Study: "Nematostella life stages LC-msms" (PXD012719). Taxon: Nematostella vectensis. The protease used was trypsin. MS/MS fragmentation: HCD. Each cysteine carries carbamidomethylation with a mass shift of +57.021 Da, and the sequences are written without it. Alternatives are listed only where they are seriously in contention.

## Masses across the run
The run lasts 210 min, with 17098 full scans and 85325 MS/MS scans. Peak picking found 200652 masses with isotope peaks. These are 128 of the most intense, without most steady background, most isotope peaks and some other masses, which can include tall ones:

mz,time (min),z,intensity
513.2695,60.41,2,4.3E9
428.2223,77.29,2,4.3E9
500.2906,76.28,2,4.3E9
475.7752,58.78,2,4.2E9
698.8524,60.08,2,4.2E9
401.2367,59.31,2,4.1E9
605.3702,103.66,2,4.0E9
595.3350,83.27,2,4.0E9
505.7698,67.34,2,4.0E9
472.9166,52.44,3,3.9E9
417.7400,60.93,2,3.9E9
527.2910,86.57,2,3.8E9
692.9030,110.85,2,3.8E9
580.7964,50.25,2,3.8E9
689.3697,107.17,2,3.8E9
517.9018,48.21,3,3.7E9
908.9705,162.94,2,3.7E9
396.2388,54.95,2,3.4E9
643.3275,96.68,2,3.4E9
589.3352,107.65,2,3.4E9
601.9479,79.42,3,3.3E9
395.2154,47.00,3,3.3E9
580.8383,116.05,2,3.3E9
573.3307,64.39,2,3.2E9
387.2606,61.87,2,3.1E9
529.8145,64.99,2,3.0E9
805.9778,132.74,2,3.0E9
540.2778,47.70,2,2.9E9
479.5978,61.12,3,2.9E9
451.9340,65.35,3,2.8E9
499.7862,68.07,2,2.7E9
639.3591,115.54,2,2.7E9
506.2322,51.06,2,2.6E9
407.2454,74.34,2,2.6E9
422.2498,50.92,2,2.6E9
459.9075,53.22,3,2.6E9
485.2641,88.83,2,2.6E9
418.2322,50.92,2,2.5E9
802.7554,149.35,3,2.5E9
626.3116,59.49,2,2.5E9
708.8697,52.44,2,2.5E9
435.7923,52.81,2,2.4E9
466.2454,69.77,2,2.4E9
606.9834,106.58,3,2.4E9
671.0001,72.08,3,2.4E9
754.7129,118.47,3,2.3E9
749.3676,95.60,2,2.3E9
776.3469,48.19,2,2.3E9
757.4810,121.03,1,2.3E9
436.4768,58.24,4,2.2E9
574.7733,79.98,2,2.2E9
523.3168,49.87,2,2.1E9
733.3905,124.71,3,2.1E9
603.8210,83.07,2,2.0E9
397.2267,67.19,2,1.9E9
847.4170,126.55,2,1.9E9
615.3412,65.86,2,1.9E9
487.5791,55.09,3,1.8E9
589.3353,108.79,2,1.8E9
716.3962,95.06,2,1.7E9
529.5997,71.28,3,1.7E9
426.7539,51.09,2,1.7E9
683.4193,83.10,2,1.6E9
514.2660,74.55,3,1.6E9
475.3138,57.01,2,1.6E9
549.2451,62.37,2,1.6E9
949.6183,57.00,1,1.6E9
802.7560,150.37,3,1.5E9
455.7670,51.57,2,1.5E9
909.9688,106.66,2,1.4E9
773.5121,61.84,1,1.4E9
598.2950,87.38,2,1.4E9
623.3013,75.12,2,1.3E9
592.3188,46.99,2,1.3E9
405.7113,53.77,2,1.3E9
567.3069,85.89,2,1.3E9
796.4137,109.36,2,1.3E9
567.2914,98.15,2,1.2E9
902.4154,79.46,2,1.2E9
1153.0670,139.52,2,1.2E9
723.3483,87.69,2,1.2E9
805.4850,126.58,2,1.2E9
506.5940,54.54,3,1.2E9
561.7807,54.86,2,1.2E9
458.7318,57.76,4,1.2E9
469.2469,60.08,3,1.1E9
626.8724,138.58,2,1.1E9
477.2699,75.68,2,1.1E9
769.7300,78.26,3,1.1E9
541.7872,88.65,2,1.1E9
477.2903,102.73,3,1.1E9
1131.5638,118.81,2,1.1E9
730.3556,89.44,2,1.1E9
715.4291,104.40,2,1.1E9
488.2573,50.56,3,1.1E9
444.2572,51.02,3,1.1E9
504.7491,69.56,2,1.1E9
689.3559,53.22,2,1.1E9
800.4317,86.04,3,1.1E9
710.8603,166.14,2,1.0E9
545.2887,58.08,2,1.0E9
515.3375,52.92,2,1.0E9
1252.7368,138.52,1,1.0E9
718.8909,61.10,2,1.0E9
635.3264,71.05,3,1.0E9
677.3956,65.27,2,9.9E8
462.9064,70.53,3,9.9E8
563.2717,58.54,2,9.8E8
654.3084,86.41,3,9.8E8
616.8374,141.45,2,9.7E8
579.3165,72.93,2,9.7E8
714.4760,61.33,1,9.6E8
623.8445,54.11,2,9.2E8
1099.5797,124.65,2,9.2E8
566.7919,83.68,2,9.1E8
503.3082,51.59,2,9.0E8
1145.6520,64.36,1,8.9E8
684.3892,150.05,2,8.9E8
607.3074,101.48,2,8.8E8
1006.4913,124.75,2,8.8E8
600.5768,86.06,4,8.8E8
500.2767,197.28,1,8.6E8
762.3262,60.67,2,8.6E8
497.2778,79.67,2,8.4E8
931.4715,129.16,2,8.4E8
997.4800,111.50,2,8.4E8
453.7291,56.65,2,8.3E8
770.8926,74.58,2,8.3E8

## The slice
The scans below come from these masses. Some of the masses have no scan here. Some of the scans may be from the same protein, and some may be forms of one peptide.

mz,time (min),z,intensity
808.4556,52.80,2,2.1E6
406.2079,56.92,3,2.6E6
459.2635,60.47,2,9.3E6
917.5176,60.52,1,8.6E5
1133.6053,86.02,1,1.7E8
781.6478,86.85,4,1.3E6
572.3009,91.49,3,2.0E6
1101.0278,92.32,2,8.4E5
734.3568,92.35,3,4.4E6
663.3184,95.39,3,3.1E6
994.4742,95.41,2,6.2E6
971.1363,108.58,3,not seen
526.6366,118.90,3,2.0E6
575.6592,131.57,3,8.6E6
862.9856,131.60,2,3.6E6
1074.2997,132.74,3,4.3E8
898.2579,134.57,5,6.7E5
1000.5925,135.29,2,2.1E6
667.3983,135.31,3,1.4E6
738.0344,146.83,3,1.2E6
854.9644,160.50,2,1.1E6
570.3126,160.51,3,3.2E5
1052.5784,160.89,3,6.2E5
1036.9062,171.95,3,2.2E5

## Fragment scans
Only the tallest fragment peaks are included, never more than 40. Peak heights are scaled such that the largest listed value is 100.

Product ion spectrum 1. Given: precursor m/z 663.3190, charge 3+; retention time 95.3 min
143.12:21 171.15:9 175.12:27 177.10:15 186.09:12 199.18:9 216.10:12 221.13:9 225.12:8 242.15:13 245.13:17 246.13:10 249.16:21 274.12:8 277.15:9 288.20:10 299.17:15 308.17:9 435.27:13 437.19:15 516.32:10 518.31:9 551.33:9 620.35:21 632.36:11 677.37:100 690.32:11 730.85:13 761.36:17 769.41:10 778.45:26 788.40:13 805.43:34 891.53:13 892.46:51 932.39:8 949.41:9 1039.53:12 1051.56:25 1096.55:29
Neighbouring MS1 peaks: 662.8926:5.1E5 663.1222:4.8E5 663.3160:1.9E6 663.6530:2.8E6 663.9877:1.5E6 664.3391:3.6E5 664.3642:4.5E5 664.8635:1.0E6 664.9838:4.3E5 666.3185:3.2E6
Call: LQNGYNAMGFSQGGQFLR [0.99]
Labelled peaks:
y1 175.12
NA internal 186.09
SQ internal 216.10
b2-NH3 225.12
b2 242.15
y2 288.20
y3 435.27
y5 620.35
y6 677.37
b6 690.32
b7 761.36
y7-NH3 788.40
y7 805.43
y8 892.46
b9-NH3 932.39
b9 949.41
y9 1039.53
y10 1096.55

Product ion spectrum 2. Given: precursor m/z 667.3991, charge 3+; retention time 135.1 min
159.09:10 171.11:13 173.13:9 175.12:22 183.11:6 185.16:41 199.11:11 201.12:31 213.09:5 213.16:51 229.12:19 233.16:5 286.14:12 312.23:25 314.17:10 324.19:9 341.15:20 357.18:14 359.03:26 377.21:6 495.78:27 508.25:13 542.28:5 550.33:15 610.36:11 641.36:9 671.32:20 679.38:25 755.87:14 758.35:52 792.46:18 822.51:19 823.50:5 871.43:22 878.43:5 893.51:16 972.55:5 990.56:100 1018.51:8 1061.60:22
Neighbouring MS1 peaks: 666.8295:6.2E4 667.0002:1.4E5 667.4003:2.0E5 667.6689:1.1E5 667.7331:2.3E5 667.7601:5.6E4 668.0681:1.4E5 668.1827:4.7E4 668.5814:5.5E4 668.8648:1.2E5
Call: VLVLGSGLTVAPTIEYLVR [0.99]
Labelled peaks:
LG internal 171.11
TV-CO internal 173.13
y1 175.12
TV-H2O internal 183.11
a2 185.16
PT internal 199.11
TV internal 201.12
b2 213.16
b3 312.23
y8^2+ 495.78
y4 550.33
y5 679.38
y6 792.46
b9-H2O 822.51
y7 893.51
y8-H2O 972.55
y8 990.56
y9 1061.60

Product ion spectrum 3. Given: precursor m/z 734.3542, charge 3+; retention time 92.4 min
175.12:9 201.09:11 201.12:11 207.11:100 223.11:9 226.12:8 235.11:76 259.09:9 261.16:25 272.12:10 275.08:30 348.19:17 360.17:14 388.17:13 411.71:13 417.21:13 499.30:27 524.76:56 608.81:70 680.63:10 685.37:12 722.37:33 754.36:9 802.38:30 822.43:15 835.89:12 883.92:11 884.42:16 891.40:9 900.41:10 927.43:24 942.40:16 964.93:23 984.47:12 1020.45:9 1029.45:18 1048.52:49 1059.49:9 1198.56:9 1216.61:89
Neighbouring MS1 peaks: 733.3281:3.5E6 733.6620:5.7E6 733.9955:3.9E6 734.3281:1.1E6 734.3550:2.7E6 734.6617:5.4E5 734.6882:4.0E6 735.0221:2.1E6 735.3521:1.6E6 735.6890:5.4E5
Call: SFLSYCGGLPAPEHADNPLR [0.99]
Labelled peaks:
y1 175.12
LS internal 201.12
a2 207.11
b2 235.11
CGG internal 275.08
b3 348.19
CGGL internal 388.17
y7^2+ 411.71
b4-H2O 417.21
y4 499.30
y9^2+ 524.76
y11^2+ 608.81
y6 685.37
y14^2+ 722.37
y15^2+ 802.38
y7 822.43
y16^2+ 883.92
y16^2+ M+1 884.42
y17^2+ 927.43
y9 1048.52
y11 1216.61

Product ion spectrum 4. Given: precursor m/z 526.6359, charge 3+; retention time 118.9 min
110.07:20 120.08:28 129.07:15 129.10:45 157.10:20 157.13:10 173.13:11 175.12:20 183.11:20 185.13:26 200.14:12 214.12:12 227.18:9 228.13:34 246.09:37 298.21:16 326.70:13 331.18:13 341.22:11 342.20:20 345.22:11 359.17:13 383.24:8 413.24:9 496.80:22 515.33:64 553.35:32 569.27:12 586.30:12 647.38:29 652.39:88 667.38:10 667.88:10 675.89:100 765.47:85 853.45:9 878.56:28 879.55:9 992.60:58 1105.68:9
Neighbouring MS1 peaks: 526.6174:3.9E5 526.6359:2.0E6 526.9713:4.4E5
Call: AGVGGMINILHGLGLR [0.99]
Labelled peaks:
imm H 110.07
b2 129.07
GV-CO internal 129.10
GV internal 157.10
y1 175.12
a3 200.14
GVG internal 214.12
IL internal 227.18
b3 228.13
GGM internal 246.09
y6^2+ 326.70
INI internal 341.22
y3 345.22
MIN internal 359.17
y7^2+ 383.24
y9^2+ 496.80
y5 515.33
y10^2+ 553.35
b7 586.30
y12^2+ 647.38
y6 652.39
y13-NH3^2+ 667.38
y13-NH3^2+ M+1 667.88
y13^2+ 675.89
y7 765.47
y8 878.56
y9 992.60
y10 1105.68

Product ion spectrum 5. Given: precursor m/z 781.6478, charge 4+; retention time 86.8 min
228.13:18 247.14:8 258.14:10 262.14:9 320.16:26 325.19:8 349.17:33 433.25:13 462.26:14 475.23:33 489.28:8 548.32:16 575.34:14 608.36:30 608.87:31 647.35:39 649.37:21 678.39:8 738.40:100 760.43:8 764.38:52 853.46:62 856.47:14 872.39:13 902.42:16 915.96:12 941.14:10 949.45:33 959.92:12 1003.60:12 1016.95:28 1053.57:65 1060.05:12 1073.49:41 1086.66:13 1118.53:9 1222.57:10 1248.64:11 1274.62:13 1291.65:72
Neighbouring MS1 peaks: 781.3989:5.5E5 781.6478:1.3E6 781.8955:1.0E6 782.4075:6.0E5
Call: AVMCNELGKPLVVEDKFSTENLGTSQVR isolated at M+2 [0.55]; something else [0.45]
Labelled peaks:
y4 489.28
y6 647.35
y7 760.43
y8-H2O 856.47
b19^2+ 1060.05

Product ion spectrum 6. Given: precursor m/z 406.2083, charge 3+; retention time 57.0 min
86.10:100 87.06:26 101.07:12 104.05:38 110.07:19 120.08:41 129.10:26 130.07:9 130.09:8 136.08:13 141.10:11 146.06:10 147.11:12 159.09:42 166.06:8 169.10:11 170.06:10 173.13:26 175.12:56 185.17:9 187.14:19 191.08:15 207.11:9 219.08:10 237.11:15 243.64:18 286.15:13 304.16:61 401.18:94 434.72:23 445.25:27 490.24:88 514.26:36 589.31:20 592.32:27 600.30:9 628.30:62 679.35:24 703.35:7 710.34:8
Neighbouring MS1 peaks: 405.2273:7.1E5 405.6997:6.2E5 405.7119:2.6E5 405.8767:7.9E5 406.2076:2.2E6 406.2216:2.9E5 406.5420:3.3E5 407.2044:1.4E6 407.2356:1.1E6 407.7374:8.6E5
Call: REDINVWER [0.99]
Labelled peaks:
imm L/I 86.10
imm N 87.06
imm W 159.09
y1 175.12
y3-NH3^2+ 237.11
b2 286.15
y2 304.16
b3 401.18
y3 490.24
b4 514.26
y4 589.31
b5 628.30
y5 703.35
b6-NH3 710.34

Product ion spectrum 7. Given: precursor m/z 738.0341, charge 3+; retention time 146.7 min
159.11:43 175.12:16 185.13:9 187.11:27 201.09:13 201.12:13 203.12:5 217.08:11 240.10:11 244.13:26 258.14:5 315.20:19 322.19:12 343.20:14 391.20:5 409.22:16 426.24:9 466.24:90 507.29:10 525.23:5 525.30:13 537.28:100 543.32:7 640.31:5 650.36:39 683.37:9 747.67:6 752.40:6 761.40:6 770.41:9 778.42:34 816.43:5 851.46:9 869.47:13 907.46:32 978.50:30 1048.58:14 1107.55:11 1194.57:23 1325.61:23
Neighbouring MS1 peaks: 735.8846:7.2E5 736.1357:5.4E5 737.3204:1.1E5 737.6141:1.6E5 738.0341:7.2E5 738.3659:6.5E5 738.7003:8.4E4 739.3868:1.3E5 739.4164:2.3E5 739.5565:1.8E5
Call: SVGVTVASSVMSEAEQLAGSFR [0.99]
Labelled peaks:
a2 159.11
y1 175.12
LA internal 185.13
b2 187.11
EA internal 201.09
VT internal 201.12
SE internal 217.08
b3 244.13
GVT internal 258.14
a4 315.20
y2 322.19
b4 343.20
y3 409.22
b5-H2O 426.24
y4 466.24
b6-H2O 525.30
y5 537.28
y6 650.36
b8-H2O 683.37
y7-NH3 761.40
b9-H2O 770.41
y7 778.42
b10-H2O 869.47
y8 907.46
y9 978.50
y10 1107.55
y11 1194.57
y12 1325.61

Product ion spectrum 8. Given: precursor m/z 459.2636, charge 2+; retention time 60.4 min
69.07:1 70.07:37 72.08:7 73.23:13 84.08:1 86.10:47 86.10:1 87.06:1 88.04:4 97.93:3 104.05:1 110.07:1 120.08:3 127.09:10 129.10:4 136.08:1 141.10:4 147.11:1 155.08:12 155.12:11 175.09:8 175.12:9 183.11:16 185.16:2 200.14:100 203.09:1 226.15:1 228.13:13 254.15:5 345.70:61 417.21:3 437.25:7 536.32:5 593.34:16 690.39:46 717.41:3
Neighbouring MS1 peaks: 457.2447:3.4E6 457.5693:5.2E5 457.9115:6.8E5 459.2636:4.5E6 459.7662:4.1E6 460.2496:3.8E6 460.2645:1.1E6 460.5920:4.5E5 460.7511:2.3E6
Call: NIPGVYVR [0.99]
Labelled peaks:
imm P 70.07
imm V 72.08
imm L/I 86.10
a1 87.06
PG-CO internal 127.09
imm Y 136.08
PG internal 155.08
y1 175.12
a2 200.14
b2 228.13
PGV internal 254.15
y6^2+ 345.70
PGVY internal 417.21
y3 437.25
y4 536.32
y5 593.34
y6 690.39

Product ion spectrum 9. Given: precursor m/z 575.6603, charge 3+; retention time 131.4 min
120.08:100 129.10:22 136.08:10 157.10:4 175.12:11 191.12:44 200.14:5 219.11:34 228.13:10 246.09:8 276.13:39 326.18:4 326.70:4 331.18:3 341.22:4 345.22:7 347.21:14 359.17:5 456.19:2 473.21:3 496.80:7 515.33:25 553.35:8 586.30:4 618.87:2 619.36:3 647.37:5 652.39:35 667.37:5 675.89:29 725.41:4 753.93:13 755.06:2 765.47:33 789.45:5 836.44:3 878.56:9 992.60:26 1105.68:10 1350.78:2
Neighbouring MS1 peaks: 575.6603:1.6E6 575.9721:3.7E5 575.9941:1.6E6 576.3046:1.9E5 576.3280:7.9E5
Against scan 4, this peptide measures about 147.07 Da heavier. The peaks in common include scan 4's y7, y8, y9, y9^2+, y10, y10^2+, y12^2+ and y13^2+. Shifted by that mass: scan 4's b2 to 276.13 (b3 here).
Call: FAGVGGMINILHGLGLR [0.99]
Labelled peaks:
imm F 120.08
GV-CO internal 129.10
GV internal 157.10
y1 175.12
a2 191.12
IN-CO internal 200.14
b2 219.11
IN internal 228.13
GGM internal 246.09
b3 276.13
y6^2+ 326.70
INI internal 341.22
y3 345.22
MIN internal 359.17
y9^2+ 496.80
y5 515.33
y10^2+ 553.35
y11^2+ 618.87
y12^2+ 647.37
y6 652.39
y13-NH3^2+ 667.37
y13^2+ 675.89
y14^2+ 725.41
y15^2+ 753.93
y7 765.47
y16^2+ 789.45
y8 878.56
y9 992.60
y10 1105.68
y13 1350.78

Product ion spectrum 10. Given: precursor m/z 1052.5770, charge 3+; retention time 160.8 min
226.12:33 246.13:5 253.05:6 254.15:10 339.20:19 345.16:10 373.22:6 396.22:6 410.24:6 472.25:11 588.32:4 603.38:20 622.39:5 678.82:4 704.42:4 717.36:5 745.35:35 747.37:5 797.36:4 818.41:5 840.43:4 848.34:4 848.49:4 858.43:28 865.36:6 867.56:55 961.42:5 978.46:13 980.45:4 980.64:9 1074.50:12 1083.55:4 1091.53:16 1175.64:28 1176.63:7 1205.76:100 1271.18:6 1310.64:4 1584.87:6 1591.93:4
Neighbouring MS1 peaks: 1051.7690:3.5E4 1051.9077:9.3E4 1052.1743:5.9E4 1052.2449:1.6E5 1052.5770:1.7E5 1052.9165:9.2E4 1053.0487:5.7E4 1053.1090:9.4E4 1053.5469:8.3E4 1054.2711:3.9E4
Call: CIAWNGYIIPVGFASGEIPQIPANILLVK isolated at M+2 [0.90]
Labelled peaks:
PQ internal 226.12
a2 246.13
PVG internal 254.15
IPQ internal 339.20
b3 345.16
IPAN internal 396.22
QIPA internal 410.24
PVGFA internal 472.25
y11^2+ 603.38
PANILL internal 622.39
b7-NH3 848.34
b7 865.36
y8 867.56
b8-NH3 961.42
b8 978.46
y9 980.64
b9-NH3 1074.50
b9 1091.53
y11 1205.76
y15 1591.93

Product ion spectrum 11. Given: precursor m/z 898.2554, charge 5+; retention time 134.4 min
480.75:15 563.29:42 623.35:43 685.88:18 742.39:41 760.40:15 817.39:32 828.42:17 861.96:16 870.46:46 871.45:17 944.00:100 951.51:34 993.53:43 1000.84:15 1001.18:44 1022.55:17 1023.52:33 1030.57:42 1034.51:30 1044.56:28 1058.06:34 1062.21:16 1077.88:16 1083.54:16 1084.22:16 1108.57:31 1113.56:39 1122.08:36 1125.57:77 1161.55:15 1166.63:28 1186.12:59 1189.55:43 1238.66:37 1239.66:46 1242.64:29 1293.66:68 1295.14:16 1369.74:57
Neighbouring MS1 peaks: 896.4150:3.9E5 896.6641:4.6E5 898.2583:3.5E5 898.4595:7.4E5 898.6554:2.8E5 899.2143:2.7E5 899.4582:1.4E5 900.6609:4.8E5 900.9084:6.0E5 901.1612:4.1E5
Call: LPEHFGPLSFIFTGSGN[Deamidated]VSQGAQEVFQELPHLYVHPHELK [0.50]; LPEHFGPLSFIFTGSGNVSQGAQEVFQELPHLYVHPHELK isolated at M+1 [0.40]
Deamidation and a 13C precursor both add about 1 Da.
Labelled peaks, assuming the first:
b9-H2O^2+ 480.75
b10^2+ 563.29
y5 623.35
y6-H2O 742.39
y6 760.40
y14-NH3^2+ 861.96
y14^2+ 870.46
y15^2+ 944.00
y16^2+ 993.53
y27^3+ 1001.18
y8 1022.55
y17^2+ 1058.06
y18-NH3^2+ 1113.56
y18^2+ 1122.08
b10 1125.57
y20^2+ 1186.12
b11 1238.66
b11 M+1 1239.66
y22^2+ 1293.66
y11 1369.74

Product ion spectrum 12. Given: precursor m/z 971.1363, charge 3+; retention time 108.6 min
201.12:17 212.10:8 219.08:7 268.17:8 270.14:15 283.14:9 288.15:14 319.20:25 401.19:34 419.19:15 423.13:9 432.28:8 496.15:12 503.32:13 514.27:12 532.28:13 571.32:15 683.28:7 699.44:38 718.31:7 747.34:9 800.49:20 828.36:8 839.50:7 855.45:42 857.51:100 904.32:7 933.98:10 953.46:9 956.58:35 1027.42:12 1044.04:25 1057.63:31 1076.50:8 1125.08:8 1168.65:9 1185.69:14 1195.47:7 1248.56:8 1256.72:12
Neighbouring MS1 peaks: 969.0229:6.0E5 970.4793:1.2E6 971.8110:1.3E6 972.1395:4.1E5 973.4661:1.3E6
Call: SISMICYGDPAGNSAMAQTVGTPVAITAK [0.99]
Labelled peaks:
b2 201.12
SM internal 219.08
PVA internal 268.17
b3-H2O 270.14
b3 288.15
y3 319.20
b4-H2O 401.19
b4 419.19
y4 432.28
CYGD internal 496.15
y5 503.32
b5-H2O 514.27
b5 532.28
y7 699.44
y8 800.49
y9-H2O 839.50
y9 857.51
y20-H2O^2+ 933.98
y10 956.58
b9 1027.42
y11 1057.63
y12-NH3 1168.65
y12 1185.69
y13 1256.72

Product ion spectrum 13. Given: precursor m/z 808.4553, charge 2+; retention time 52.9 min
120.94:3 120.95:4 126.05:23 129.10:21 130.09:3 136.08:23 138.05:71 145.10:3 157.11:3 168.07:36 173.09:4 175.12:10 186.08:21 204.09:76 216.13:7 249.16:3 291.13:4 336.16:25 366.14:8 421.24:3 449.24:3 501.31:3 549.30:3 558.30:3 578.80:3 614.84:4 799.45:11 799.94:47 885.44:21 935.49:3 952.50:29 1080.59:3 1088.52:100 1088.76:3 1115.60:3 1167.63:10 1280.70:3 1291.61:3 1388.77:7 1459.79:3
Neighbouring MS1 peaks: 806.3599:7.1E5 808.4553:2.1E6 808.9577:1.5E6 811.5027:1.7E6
Call: RAPIGPAHVSELVNR [0.90]
Labelled peaks:
y1-H2O 157.11
y1 175.12
y4 501.31
b11-H2O^2+ 549.30
b11^2+ 558.30
b12^2+ 614.84
parent-H2O^2+ 799.45
parent-NH3^2+ 799.94
b11 1115.60
y13 1388.77
y14 1459.79

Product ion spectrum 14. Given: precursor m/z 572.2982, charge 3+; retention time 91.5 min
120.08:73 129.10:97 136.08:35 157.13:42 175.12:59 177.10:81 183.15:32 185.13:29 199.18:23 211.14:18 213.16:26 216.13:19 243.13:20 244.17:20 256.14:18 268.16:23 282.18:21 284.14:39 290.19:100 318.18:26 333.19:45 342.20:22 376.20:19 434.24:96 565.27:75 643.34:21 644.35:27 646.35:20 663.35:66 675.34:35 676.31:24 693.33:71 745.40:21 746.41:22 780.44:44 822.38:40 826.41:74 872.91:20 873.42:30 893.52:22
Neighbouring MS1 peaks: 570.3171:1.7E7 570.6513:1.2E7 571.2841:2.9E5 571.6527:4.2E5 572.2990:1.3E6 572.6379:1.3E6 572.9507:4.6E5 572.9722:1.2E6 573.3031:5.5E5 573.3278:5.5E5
Call: SKPWPLALEQMTGTR [0.90]
Labelled peaks:
y1 175.12
b2 216.13
PLA internal 282.18
y3 333.19
y4 434.24
y5 565.27
y6-NH3 676.31
y6 693.33
b7 780.44
y7 822.38
b8 893.52

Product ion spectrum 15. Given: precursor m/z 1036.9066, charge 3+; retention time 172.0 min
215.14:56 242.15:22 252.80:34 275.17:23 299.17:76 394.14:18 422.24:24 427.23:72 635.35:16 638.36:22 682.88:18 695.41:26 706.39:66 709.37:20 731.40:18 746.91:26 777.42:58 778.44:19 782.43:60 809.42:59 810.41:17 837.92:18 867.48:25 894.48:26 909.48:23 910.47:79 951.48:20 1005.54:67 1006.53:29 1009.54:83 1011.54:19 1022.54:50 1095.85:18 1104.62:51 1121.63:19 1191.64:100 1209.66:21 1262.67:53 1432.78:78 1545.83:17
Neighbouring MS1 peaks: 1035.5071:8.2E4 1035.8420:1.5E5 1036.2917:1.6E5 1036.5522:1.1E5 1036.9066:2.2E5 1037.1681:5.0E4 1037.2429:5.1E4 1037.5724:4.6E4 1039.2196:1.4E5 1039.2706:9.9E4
Call: ANLQPGQTVLVTAAAGALGLASVDLAANVFGAK [0.99]
Labelled peaks:
LQ internal 242.15
y3 275.17
b3 299.17
y4 422.24
b4 427.23
y6 635.35
y7 706.39
b7 709.37
y8 777.42
b8 810.41
b9 909.48
y10 1005.54
y11 1104.62
b11 1121.63
y12 1191.64
y13 1262.67
y15 1432.78
b17-H2O 1545.83

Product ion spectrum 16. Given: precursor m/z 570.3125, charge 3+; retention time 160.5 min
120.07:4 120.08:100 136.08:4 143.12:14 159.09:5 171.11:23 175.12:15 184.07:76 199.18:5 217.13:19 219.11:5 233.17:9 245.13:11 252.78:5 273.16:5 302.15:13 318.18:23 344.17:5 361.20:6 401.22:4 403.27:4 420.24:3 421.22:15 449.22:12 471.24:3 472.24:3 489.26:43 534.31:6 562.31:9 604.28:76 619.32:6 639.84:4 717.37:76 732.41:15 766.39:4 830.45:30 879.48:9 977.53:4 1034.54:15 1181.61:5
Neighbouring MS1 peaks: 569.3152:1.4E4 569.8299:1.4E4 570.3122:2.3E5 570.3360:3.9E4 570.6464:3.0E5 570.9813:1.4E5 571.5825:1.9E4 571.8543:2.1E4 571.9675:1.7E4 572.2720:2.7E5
Call: VAFLPFGFLIDQWR [0.99]
Labelled peaks:
imm F 120.08
a2 143.12
imm W 159.09
b2 171.11
y1 175.12
AF internal 219.11
y3^2+ 245.13
PFG internal 302.15
b3 318.18
y2-NH3 344.17
y2 361.20
PFGF internal 449.22
y3-H2O 471.24
y3 489.26
y4 604.28
y10^2+ 639.84
y5 717.37
b7 732.41
y6 830.45
b8 879.48
y8 1034.54
y9 1181.61

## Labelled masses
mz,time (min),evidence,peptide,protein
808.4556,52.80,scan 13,RAPIGPAHVSELVNR,Uncharacterized protein (A7SDG1)
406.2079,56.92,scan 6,REDINVWER,Uncharacterized protein (A7SDG1)
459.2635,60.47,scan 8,NIPGVYVR,Palmitoyl-protein thioesterase 1 (A7S9F2)
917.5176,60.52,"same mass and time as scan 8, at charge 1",NIPGVYVR,Palmitoyl-protein thioesterase 1 (A7S9F2)
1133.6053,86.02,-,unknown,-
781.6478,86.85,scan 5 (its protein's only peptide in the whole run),AVMCNELGKPLVVEDKFSTENLGTSQVR isolated at M+2 (uncertain),"v1g238856, if the peptide is right (rests on one peptide)"
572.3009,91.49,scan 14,SKPWPLALEQMTGTR,Angiotensin-converting enzyme (A7SKY7)
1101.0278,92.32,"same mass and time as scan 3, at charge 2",SFLSYCGGLPAPEHADNPLR,Uncharacterized protein (A7SDG1)
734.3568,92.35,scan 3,SFLSYCGGLPAPEHADNPLR,Uncharacterized protein (A7SDG1)
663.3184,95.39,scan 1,LQNGYNAMGFSQGGQFLR,Palmitoyl-protein thioesterase 1 (A7S9F2)
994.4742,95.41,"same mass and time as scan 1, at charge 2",LQNGYNAMGFSQGGQFLR,Palmitoyl-protein thioesterase 1 (A7S9F2)
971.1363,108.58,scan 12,SISMICYGDPAGNSAMAQTVGTPVAITAK,Uncharacterized protein (A7SDG1)
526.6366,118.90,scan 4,AGVGGMINILHGLGLR,Uncharacterized protein (A7SDG1)
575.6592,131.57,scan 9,FAGVGGMINILHGLGLR,Uncharacterized protein (A7SDG1)
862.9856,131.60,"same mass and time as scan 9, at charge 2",FAGVGGMINILHGLGLR,Uncharacterized protein (A7SDG1)
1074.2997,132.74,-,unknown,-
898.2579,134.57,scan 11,LPEHFGPLSFIFTGSGN[Deamidated]VSQGAQEVFQELPHLYVHPHELK (uncertain),Uncharacterized protein (A7SDG1)
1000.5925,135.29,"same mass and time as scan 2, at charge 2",VLVLGSGLTVAPTIEYLVR,Uncharacterized protein (A7SDG1)
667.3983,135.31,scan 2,VLVLGSGLTVAPTIEYLVR,Uncharacterized protein (A7SDG1)
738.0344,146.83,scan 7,SVGVTVASSVMSEAEQLAGSFR,Uncharacterized protein (A7SDG1)
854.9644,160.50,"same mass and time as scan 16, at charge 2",VAFLPFGFLIDQWR,Angiotensin-converting enzyme (A7SKY7)
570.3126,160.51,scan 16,VAFLPFGFLIDQWR,Angiotensin-converting enzyme (A7SKY7)
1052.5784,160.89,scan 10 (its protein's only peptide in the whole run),CIAWNGYIIPVGFASGEIPQIPANILLVK isolated at M+2,v1g238856 (rests on one peptide)
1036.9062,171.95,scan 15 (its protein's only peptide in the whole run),ANLQPGQTVLVTAAAGALGLASVDLAANVFGAK,v1g238856 (rests on one peptide)

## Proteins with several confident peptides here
- Scans 1 and 8: 2 peptides of Palmitoyl-protein thioesterase 1 (NEMVEDRAFT_v1g187212, A7S9F2). These scans cover residues 21-28 and 65-82 of its 266 residues.
- Scans 2, 3, 4, 6, 7, 9, 11, 12 and 13: 9 peptides of Uncharacterized protein (NEMVEDRAFT_v1g235305, A7SDG1). These scans cover residues 5-28, 128-144, 185-224, 464-482, 485-506, 610-629 and 790-818 of its 860 residues.
- Scans 10 and 15: 2 peptides of Quinone oxidoreductase-like protein 2 homolog (v1g238856, A7RK30). These scans cover residues 173-205 and 265-293 of its 365 residues. Scan 5 may belong here too.
- Scans 14 and 16: 2 peptides of Angiotensin-converting enzyme (NEMVEDRAFT_v1g190941, A7SKY7). These scans cover residues 902-915 and 1018-1032 of its 1096 residues.